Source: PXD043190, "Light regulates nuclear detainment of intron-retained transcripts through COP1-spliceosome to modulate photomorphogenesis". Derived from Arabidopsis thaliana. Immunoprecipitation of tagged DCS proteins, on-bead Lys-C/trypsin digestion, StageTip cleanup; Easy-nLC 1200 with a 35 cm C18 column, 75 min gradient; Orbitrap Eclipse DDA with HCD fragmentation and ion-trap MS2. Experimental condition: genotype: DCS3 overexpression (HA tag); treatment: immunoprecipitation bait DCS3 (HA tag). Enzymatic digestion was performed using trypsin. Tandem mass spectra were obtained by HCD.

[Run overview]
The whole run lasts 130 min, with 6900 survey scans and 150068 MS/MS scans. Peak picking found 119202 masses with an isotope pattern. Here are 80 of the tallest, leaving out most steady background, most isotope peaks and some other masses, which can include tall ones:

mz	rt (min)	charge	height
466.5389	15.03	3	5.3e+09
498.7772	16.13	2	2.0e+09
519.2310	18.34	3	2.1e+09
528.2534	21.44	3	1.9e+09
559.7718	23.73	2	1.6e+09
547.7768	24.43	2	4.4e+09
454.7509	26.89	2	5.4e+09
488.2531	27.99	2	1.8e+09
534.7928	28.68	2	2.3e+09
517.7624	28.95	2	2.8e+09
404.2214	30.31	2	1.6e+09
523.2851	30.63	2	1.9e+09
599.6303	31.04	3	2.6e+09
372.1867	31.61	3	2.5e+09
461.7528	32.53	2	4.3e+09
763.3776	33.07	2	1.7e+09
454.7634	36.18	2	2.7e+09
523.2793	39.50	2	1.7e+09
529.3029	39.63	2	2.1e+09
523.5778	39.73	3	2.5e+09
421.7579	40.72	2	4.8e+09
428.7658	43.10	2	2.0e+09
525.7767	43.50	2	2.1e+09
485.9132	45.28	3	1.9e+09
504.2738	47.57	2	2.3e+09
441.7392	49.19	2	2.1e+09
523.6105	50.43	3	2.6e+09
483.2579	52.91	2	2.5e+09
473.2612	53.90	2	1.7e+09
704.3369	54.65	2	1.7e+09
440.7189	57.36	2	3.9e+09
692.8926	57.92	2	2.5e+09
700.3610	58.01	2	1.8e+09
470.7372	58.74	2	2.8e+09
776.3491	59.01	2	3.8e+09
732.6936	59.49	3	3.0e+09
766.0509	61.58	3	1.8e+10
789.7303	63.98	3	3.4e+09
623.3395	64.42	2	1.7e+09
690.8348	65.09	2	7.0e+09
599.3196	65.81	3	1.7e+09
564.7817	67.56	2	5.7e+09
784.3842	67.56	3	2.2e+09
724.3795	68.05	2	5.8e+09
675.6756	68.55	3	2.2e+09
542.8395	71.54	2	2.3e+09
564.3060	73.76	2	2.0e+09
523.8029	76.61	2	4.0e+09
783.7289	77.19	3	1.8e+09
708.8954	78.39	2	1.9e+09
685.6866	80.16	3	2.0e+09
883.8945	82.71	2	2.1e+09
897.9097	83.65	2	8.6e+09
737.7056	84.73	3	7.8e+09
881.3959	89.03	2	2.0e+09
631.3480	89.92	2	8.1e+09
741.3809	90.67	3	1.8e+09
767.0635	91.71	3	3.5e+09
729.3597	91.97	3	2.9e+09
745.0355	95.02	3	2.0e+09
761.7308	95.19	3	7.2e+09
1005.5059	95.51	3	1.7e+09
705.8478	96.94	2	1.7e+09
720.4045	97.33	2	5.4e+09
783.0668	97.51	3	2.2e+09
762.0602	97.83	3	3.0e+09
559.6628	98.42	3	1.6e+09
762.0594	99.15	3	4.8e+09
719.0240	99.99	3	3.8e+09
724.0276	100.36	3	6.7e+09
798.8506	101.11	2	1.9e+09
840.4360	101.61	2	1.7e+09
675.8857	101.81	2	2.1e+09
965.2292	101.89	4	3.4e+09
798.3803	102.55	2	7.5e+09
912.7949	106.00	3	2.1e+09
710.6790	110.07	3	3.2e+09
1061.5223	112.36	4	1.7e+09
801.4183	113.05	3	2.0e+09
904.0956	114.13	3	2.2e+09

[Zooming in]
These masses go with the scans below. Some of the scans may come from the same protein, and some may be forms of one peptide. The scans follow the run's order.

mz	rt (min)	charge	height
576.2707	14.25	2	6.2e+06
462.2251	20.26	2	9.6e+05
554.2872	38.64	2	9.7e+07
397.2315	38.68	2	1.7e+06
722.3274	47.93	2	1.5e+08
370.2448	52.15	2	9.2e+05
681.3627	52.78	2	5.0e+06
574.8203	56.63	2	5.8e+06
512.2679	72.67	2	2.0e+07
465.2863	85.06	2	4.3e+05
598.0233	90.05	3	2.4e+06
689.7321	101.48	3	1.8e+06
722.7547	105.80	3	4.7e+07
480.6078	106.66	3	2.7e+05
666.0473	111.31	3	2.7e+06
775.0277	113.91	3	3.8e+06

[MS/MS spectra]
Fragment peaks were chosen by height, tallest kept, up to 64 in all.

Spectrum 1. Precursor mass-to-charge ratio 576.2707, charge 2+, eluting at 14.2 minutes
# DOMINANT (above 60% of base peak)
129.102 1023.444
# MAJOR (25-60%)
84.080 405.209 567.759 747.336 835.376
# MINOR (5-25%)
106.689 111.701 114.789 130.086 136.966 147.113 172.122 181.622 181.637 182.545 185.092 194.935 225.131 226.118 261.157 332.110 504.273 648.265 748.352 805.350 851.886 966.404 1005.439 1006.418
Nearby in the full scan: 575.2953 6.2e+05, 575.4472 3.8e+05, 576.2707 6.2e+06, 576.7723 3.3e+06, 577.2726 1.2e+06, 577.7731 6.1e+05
Best candidate: KGMSEDVSGNK
P(correct): 0.99
Annotation: 129.10 -> y1-H2O, 1023.44 -> y10, 567.76 -> p-NH3²⁺, 84.08 -> K-NH3 immonium, 835.38 -> y8, 747.34 -> b7, 405.21 -> y4, 966.40 -> y9, 504.27 -> y5, 648.27 -> b6, 147.11 -> y1, 1005.44 -> b10, 748.35 -> y7, 130.09 -> y1-NH3, 261.16 -> y2, 1006.42 -> y10-NH3, 332.11 -> internal SED

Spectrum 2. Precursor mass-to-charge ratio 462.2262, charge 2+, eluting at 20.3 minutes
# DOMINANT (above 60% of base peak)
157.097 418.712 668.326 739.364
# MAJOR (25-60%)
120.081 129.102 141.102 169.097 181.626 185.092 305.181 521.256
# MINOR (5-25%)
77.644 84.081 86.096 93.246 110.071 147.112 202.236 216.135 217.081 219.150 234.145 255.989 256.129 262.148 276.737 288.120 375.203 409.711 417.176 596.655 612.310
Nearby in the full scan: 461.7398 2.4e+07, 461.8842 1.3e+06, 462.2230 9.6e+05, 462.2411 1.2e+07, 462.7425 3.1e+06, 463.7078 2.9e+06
Best candidate: SPAFSEASK
P(correct): 0.99
Annotation: 739.36 -> y7, 157.10 -> a2, 668.33 -> y6, 418.71 -> y8²⁺, 185.09 -> b2, 120.08 -> F immonium, 521.26 -> y5, 141.10 -> internal PA-CO, 129.10 -> y1-H2O, 169.10 -> internal PA, 305.18 -> y3, 234.15 -> y2, 256.13 -> b3, 147.11 -> y1, 217.08 -> internal SE, 84.08 -> K-NH3 immonium, 216.14 -> y2-H2O, 288.12 -> internal SEA, 409.71 -> y8-H2O²⁺

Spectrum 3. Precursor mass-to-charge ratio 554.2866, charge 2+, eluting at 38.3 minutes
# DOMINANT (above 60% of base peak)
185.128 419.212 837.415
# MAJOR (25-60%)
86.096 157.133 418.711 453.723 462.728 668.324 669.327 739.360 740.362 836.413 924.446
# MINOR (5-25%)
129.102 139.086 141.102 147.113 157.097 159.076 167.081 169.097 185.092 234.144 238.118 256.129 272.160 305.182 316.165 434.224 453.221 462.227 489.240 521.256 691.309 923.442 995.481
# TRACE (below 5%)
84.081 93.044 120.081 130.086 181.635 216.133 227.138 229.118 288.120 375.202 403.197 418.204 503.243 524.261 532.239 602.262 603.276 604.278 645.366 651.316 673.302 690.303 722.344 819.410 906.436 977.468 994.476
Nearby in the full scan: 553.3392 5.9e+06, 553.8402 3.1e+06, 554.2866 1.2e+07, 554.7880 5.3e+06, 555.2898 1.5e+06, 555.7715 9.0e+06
Compared with scan 2, the neutral mass is about 184.12 Da heavier. The peaks in common include scan 2's y1, y2, y3, y5, y6, y7 and y8²⁺.
Best candidate: LASPAFSEASK
P(correct): 0.99
Annotation: 185.13 -> b2, 86.10 -> L/I immonium, 157.13 -> a2, 668.32 -> y6, 418.71 -> y8²⁺, 836.41 -> y8, 739.36 -> y7, 521.26 -> y5, 157.10 -> internal SP-CO, 238.12 -> internal ASP-H2O, 272.16 -> b3, 185.09 -> internal SP, 169.10 -> internal PA, 141.10 -> internal PA-CO, 305.18 -> y3, 923.44 -> y9, 256.13 -> internal ASP, 234.14 -> y2, 159.08 -> internal AS, 129.10 -> y1-H2O, 462.23 -> y9²⁺, 147.11 -> y1, 453.22 -> y9-H2O²⁺, 167.08 -> internal SP-H2O, 316.17 -> internal PAF, 434.22 -> y4, 403.20 -> internal SPAF, 84.08 -> K-NH3 immonium, 130.09 -> y1-NH3, 532.24 -> internal PAFSE, 120.08 -> F immonium, 288.12 -> internal SEA, 503.24 -> y5-H2O, 994.48 -> y10, 603.28 -> internal PAFSEA, 216.13 -> y2-H2O

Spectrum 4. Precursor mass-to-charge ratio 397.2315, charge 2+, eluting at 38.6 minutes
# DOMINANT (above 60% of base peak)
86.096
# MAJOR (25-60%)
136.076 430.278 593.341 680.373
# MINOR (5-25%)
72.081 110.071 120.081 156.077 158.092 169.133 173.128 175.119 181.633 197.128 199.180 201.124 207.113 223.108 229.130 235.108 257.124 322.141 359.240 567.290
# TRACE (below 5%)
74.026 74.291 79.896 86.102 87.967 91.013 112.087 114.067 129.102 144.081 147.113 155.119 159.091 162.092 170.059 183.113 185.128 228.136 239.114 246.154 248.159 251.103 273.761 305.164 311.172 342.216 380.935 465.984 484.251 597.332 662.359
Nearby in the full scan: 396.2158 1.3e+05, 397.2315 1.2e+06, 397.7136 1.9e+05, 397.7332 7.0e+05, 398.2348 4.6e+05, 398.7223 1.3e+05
Best candidate: LSYALAR
P(correct): 0.95
Annotation: 86.10 -> L/I immonium, 136.08 -> Y immonium, 680.37 -> y6, 593.34 -> y5, 430.28 -> y4, 175.12 -> y1, 173.13 -> a2, 359.24 -> y3, 322.14 -> internal SYA, 223.11 -> internal SY-CO, 235.11 -> internal YA, 201.12 -> b2, 207.11 -> internal YA-CO, 229.13 -> y2-NH3, 158.09 -> y1-NH3, 185.13 -> internal AL, 251.10 -> internal SY, 662.36 -> y6-H2O, 183.11 -> b2-H2O, 246.15 -> y2, 342.22 -> y3-NH3, 112.09 -> R-NH3 immonium

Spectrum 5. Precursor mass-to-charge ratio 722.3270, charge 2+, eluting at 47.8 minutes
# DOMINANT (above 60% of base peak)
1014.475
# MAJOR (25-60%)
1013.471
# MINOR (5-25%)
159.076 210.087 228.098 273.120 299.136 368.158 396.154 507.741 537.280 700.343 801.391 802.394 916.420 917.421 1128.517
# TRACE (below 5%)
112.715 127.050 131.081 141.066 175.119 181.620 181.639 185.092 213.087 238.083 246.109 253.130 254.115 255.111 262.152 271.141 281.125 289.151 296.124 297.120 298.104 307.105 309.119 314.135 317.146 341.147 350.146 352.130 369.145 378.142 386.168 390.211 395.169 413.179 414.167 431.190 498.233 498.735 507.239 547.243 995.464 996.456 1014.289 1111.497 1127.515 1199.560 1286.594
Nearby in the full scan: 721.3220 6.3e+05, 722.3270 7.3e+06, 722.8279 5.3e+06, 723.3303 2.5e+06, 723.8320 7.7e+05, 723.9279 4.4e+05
Best candidate: no peptide assigned

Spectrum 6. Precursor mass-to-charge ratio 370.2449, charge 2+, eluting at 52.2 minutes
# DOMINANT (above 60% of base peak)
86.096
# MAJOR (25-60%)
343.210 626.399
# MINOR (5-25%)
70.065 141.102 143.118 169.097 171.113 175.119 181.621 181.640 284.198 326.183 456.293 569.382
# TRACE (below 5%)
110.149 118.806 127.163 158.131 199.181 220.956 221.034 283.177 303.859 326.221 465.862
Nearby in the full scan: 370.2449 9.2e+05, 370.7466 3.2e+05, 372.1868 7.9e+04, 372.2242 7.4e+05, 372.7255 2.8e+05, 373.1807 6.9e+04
Best candidate: LGLLPAR
P(correct): 0.98
Annotation: 86.10 -> L/I immonium, 626.40 -> y6, 343.21 -> y3, 175.12 -> y1, 456.29 -> y4, 326.18 -> y3-NH3, 569.38 -> y5, 171.11 -> b2, 143.12 -> a2, 169.10 -> internal PA, 284.20 -> b3, 70.07 -> P immonium, 141.10 -> internal PA-CO

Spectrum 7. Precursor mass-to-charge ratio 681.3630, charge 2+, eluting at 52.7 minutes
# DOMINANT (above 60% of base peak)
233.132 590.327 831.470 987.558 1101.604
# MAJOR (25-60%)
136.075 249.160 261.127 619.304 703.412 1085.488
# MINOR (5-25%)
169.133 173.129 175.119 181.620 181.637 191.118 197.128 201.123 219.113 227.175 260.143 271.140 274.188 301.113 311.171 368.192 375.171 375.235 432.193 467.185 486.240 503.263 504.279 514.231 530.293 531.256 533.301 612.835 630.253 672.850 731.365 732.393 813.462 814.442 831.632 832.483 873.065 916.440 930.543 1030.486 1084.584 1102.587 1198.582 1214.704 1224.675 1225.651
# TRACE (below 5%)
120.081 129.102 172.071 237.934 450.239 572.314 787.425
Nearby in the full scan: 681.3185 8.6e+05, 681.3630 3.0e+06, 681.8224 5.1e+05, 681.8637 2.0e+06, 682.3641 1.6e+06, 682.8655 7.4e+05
Best candidate: M[Oxidation]LNGVQLGGTTVR
P(correct): 0.99
Annotation: 831.47 -> y8, 1101.60 -> y11, 233.13 -> a2, 590.33 -> y6, 987.56 -> y10, 703.41 -> y7, 261.13 -> b2, 175.12 -> y1, 503.26 -> a5, 814.44 -> y8-NH3, 375.17 -> b3, 930.54 -> y9, 813.46 -> y8-H2O, 533.30 -> y5, 1084.58 -> y11-NH3, 531.26 -> b5, 368.19 -> b4-CH4SO, 197.13 -> b2-CH4SO, 432.19 -> b4, 271.14 -> internal NGV, 274.19 -> y2, 375.24 -> y3, 672.85 -> p-NH3²⁺, 201.12 -> internal TV, 311.17 -> b3-CH4SO, 173.13 -> internal TV-CO, 514.23 -> b5-NH3, 572.31 -> y6-H2O, 172.07 -> internal NG

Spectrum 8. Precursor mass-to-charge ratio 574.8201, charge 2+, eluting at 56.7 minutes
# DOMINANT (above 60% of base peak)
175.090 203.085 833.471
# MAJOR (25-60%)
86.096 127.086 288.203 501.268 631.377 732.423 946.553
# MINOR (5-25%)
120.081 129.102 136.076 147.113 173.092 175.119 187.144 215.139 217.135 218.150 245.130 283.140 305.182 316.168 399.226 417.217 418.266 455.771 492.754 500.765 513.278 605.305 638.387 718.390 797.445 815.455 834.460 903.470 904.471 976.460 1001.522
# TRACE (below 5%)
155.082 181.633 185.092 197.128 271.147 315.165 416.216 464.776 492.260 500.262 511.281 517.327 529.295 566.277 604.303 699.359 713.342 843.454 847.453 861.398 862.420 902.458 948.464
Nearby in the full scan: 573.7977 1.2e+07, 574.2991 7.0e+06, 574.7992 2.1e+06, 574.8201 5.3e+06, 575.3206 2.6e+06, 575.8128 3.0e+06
Best candidate: AMITTGGVLSAK
P(correct): 0.99
Annotation: 833.47 -> y9, 203.09 -> b2, 175.09 -> a2, 732.42 -> y8, 946.55 -> y10, 631.38 -> y7, 86.10 -> L/I immonium, 305.18 -> y3, 215.14 -> internal IT, 418.27 -> y4, 217.14 -> internal MI-CO, 129.10 -> y1-H2O, 316.17 -> b3, 187.14 -> internal IT-CO, 147.11 -> y1, 417.22 -> b4, 218.15 -> y2, 245.13 -> internal MI, 815.46 -> y9-H2O, 464.78 -> y10-H2O²⁺, 197.13 -> internal IT-H2O, 315.17 -> internal TGGV

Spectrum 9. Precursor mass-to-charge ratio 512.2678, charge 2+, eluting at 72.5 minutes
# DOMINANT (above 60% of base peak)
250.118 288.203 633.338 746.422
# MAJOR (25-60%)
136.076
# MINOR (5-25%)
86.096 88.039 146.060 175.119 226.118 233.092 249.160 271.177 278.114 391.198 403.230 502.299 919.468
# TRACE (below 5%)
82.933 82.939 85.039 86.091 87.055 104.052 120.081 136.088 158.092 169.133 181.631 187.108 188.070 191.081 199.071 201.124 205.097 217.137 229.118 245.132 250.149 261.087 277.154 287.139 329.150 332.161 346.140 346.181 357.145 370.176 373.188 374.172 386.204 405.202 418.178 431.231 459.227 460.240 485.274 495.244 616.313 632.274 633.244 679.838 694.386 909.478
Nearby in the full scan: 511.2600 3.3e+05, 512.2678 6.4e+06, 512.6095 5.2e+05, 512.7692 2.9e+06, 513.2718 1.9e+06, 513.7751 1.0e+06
Best candidate: NYLMVDIR
P(correct): 0.99
Annotation: 288.20 -> y2, 250.12 -> a2, 746.42 -> y6, 633.34 -> y5, 136.08 -> Y immonium, 391.20 -> b3, 278.11 -> b2, 502.30 -> y4, 86.10 -> L/I immonium, 175.12 -> y1, 88.04 -> D immonium, 403.23 -> y3, 249.16 -> internal YL-CO, 271.18 -> y2-NH3, 374.17 -> b3-NH3, 373.19 -> b3-H2O, 261.09 -> b2-NH3, 217.14 -> internal LM-CO, 245.13 -> internal LM, 909.48 -> y7, 277.15 -> internal YL, 459.23 -> internal LMVD, 104.05 -> M immonium, 386.20 -> y3-NH3, 87.06 -> a1, 158.09 -> y1-NH3, 201.12 -> internal DI-CO, 229.12 -> internal DI, 346.14 -> internal MVD, 616.31 -> y5-NH3, 485.27 -> y4-NH3

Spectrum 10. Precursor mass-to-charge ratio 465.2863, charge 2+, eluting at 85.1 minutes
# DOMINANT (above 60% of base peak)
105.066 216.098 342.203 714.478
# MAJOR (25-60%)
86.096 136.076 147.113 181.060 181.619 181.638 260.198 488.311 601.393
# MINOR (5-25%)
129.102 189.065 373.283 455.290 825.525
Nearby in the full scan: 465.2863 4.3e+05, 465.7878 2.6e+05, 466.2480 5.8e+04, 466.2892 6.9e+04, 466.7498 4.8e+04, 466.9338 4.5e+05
Best candidate: SQLLDILK
P(correct): 0.98
Annotation: 342.20 -> internal LLD, 216.10 -> b2, 714.48 -> y6, 601.39 -> y5, 86.10 -> L/I immonium, 260.20 -> y2, 488.31 -> y4, 147.11 -> y1, 373.28 -> y3, 455.29 -> internal LLDI, 129.10 -> y1-H2O

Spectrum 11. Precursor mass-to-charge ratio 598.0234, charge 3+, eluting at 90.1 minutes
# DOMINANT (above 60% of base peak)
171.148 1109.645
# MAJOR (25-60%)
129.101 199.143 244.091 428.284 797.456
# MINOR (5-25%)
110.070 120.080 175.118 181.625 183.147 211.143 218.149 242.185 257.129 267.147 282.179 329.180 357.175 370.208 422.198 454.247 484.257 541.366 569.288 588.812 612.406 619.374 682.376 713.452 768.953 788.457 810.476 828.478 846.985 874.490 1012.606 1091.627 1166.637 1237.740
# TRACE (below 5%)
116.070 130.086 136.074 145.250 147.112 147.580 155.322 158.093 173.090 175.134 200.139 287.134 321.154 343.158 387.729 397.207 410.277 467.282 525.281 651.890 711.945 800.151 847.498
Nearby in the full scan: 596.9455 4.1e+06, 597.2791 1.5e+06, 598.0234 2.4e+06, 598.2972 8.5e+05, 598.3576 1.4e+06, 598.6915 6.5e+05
Best candidate: VVGDALKPALDTALPIAK
P(correct): 0.99
Annotation: 171.15 -> a2, 1109.65 -> y11, 428.28 -> y4, 244.09 -> internal GDA, 129.10 -> y1-H2O, 797.46 -> y16²⁺, 199.14 -> b2, 357.18 -> internal GDAL, 218.15 -> y2, 619.37 -> y12²⁺, 282.18 -> internal PAL, 713.45 -> y7, 541.37 -> y5, 183.15 -> internal LP-CO, 828.48 -> y8, 846.99 -> y17²⁺, 612.41 -> y6, 242.19 -> internal LK, 1091.63 -> y11-H2O, 768.95 -> y15²⁺, 569.29 -> internal PALDTA, 1237.74 -> y12, 810.48 -> y8-H2O, 788.46 -> y16-H2O²⁺, 1012.61 -> y10, 211.14 -> internal LP, 343.16 -> internal VGDA, 410.28 -> y4-H2O, 397.21 -> internal PALD, 147.11 -> y1, 200.14 -> y2-H2O, 130.09 -> y1-NH3, 173.09 -> internal TA

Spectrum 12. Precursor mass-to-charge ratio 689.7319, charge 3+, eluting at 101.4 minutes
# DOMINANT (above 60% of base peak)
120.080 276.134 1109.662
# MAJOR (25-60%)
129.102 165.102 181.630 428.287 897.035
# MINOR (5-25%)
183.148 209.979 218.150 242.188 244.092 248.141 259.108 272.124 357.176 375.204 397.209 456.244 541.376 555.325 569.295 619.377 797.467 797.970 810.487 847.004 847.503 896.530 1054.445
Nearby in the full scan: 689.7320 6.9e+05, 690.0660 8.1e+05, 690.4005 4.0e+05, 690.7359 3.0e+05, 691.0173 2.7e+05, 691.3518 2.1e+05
Against scan 11, this peptide measures about 275.13 Da heavier. Shared peaks include that scan's y2, y4, y5, y11, y12²⁺, y16²⁺ and y17²⁺.
Best candidate: FQVVGDALKPALDTALPIAK
P(correct): 0.90
Annotation: 276.13 -> b2, 120.08 -> F immonium, 1109.66 -> y11, 428.29 -> y4, 129.10 -> y1-H2O, 375.20 -> b3, 847.50 -> y17²⁺ iso1, 259.11 -> b2-NH3, 218.15 -> y2, 797.97 -> y16²⁺ iso1, 847.00 -> y17²⁺, 797.47 -> y16²⁺, 896.53 -> y18²⁺, 397.21 -> internal PALD, 555.33 -> y11²⁺, 244.09 -> internal GDA, 357.18 -> internal GDAL, 272.12 -> internal VGD, 810.49 -> y8-H2O, 242.19 -> internal LK, 569.30 -> internal PALDTA, 619.38 -> y12²⁺, 541.38 -> y5, 248.14 -> a2

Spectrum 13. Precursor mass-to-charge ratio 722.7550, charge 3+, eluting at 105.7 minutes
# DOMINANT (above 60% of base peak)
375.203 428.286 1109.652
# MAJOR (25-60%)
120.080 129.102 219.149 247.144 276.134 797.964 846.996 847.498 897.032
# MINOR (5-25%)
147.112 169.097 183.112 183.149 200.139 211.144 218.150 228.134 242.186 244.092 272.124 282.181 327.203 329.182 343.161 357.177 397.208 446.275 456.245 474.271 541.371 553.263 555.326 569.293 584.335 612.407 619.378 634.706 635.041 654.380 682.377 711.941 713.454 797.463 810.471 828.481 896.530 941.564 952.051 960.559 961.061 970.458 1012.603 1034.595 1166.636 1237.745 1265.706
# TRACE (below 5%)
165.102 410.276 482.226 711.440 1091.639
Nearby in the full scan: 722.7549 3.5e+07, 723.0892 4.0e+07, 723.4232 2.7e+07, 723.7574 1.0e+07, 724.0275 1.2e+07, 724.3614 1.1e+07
Relative to scan 12, the neutral mass is about 99.07 Da heavier. The peaks in common include scan 12's y4, y5, y11, y11²⁺, y12²⁺, y16²⁺, y17²⁺ and y18²⁺. Moved by the same mass: scan 12's b2 to 375.20 (b3 here), b3 to 474.27 (b4 here).
Best candidate: VFQVVGDALKPALDTALPIAK
P(correct): 0.99
Annotation: 1109.65 -> y11, 375.20 -> b3, 428.29 -> y4, 219.15 -> a2, 847.50 -> y17²⁺ iso1, 129.10 -> y1-H2O, 120.08 -> F immonium, 897.03 -> y18²⁺ iso1, 276.13 -> internal FQ, 797.96 -> y16²⁺ iso1, 847.00 -> y17²⁺, 247.14 -> b2, 797.46 -> y16²⁺, 474.27 -> b4, 218.15 -> y2, 244.09 -> internal GDA, 896.53 -> y18²⁺, 200.14 -> y2-H2O, 961.06 -> y19²⁺ iso1, 357.18 -> internal GDAL, 282.18 -> internal PAL, 555.33 -> y11²⁺, 828.48 -> y8, 619.38 -> y12²⁺, 713.45 -> y7, 228.13 -> internal QV, 343.16 -> internal VGDA, 952.05 -> y19-NH3²⁺, 1237.75 -> y12, 569.29 -> internal PALDTA, 397.21 -> internal PALD, 810.47 -> y8-H2O, 960.56 -> y19²⁺, 242.19 -> internal LK, 541.37 -> y5, 272.12 -> internal VGD, 183.15 -> internal LP-CO, 211.14 -> internal LP, 941.56 -> y9, 446.28 -> a4, 711.94 -> y14²⁺ iso1, 1012.60 -> y10, 612.41 -> y6, 147.11 -> y1, 169.10 -> internal PA, 327.20 -> internal QVV, 1091.64 -> y11-H2O, 711.44 -> y14²⁺, 410.28 -> y4-H2O

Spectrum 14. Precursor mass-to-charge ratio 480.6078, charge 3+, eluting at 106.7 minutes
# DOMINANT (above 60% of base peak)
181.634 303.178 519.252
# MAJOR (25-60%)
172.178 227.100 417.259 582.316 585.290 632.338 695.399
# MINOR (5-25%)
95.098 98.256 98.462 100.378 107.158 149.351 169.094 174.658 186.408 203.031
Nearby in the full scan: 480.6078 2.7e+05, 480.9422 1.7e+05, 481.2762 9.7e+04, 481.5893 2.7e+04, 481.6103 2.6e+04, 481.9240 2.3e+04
Best candidate: LPELEILLTDGAR
P(correct): 0.90
Annotation: 303.18 -> y3, 519.25 -> y5, 582.32 -> b5, 695.40 -> b6, 632.34 -> y6

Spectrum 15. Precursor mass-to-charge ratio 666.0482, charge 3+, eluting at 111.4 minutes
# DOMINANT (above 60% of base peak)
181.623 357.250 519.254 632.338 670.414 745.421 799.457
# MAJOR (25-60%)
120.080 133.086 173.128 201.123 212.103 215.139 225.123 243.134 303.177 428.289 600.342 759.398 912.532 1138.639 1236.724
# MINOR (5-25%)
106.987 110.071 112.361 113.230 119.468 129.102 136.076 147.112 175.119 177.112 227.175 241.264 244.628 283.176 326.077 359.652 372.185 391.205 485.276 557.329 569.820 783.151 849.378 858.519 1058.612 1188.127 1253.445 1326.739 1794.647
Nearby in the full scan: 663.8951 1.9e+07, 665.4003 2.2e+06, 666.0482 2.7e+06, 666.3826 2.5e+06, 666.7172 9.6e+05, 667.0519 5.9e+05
Compared with scan 14, the neutral mass is about 556.32 Da heavier. Recurring here: scan 14's y3, y5 and y6. Shifted by that mass: that scan's b5 to 1138.64 (b10 here).
Best candidate: SLVEKLPELEILLTDGAR
P(correct): 0.98
Annotation: 632.34 -> y6, 670.41 -> b6, 745.42 -> y7, 519.25 -> y5, 1138.64 -> b10, 303.18 -> y3, 201.12 -> b2, 173.13 -> a2, 557.33 -> b5, 1326.74 -> y12, 485.28 -> y9-H2O²⁺, 569.82 -> b10²⁺, 175.12 -> y1

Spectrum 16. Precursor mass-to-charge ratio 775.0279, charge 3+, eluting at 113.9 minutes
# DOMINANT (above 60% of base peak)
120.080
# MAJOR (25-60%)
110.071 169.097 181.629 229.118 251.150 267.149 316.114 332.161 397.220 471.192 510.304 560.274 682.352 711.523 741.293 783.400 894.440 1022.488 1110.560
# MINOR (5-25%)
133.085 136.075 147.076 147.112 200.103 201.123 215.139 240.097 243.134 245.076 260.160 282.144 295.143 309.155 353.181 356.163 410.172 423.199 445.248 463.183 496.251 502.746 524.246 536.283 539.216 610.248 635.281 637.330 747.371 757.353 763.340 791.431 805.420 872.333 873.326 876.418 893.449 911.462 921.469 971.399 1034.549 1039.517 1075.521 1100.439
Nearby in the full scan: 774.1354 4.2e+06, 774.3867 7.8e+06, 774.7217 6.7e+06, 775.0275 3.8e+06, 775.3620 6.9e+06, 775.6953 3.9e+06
Best candidate: FFDEAMMVELAQQTGDLHLQ
P(correct): 0.99
Annotation: 120.08 -> F immonium, 783.40 -> y7, 682.35 -> y6, 229.12 -> internal VE, 267.15 -> a2, 397.22 -> y3, 510.30 -> y4, 251.15 -> internal LH, 894.44 -> y8-NH3, 1022.49 -> y9-NH3, 316.11 -> internal DEA, 1110.56 -> y10, 741.29 -> b6, 110.07 -> H immonium, 872.33 -> b7, 911.46 -> y8, 201.12 -> internal VE-CO, 410.17 -> b3, 245.08 -> internal DE, 1100.44 -> b9, 200.10 -> internal AQ, 971.40 -> b8, 147.08 -> y1, 423.20 -> internal GDLH, 463.18 -> internal FDEA, 260.16 -> y2, 1039.52 -> y9, 893.45 -> y8-H2O, 243.13 -> y2-NH3, 610.25 -> b5, 295.14 -> b2, 539.22 -> b4

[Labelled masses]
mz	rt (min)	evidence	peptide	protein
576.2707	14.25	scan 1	KGMSEDVSGNK	CLO (or a close relative)
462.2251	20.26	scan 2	SPAFSEASK	CAS
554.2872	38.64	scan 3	LASPAFSEASK	CAS
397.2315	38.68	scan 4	LSYALAR	RH53
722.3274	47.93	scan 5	unlabelled	-
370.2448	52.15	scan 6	LGLLPAR	GN
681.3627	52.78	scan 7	M[Oxidation]LNGVQLGGTTVR	RBP45B
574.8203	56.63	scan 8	AMITTGGVLSAK	MNJ8.18
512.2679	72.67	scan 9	NYLMVDIR	CAS
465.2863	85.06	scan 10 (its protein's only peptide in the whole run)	SQLLDILK	CUV (rests on one peptide)
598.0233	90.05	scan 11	VVGDALKPALDTALPIAK	CAS
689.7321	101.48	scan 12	FQVVGDALKPALDTALPIAK	CAS
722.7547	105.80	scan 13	VFQVVGDALKPALDTALPIAK	CAS
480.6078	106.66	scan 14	LPELEILLTDGAR	MNJ8.18
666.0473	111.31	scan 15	SLVEKLPELEILLTDGAR	MNJ8.18
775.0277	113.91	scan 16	FFDEAMMVELAQQTGDLHLQ	CLO (or a close relative)

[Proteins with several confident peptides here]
- Scans 1 and 16: 2 peptides of 110 kDa U5 small nuclear ribonucleoprotein component CLO (CLO, Q9LNC5). These scans cover residues 955-985 of its 987 residues. Each could also come from a close relative.
- Scans 2, 3, 9, 11, 12 and 13: 6 peptides of Calcium sensing receptor, chloroplastic (CAS, Q9FN48). These scans cover residues 94-114, 123-133 and 234-241 of its 387 residues.
- Scans 8, 14 and 15: 3 peptides of AT5g37360/MNJ8_150 (MNJ8.18, Q93Z11). These scans cover residues 142-159 and 190-201 of its 309 residues.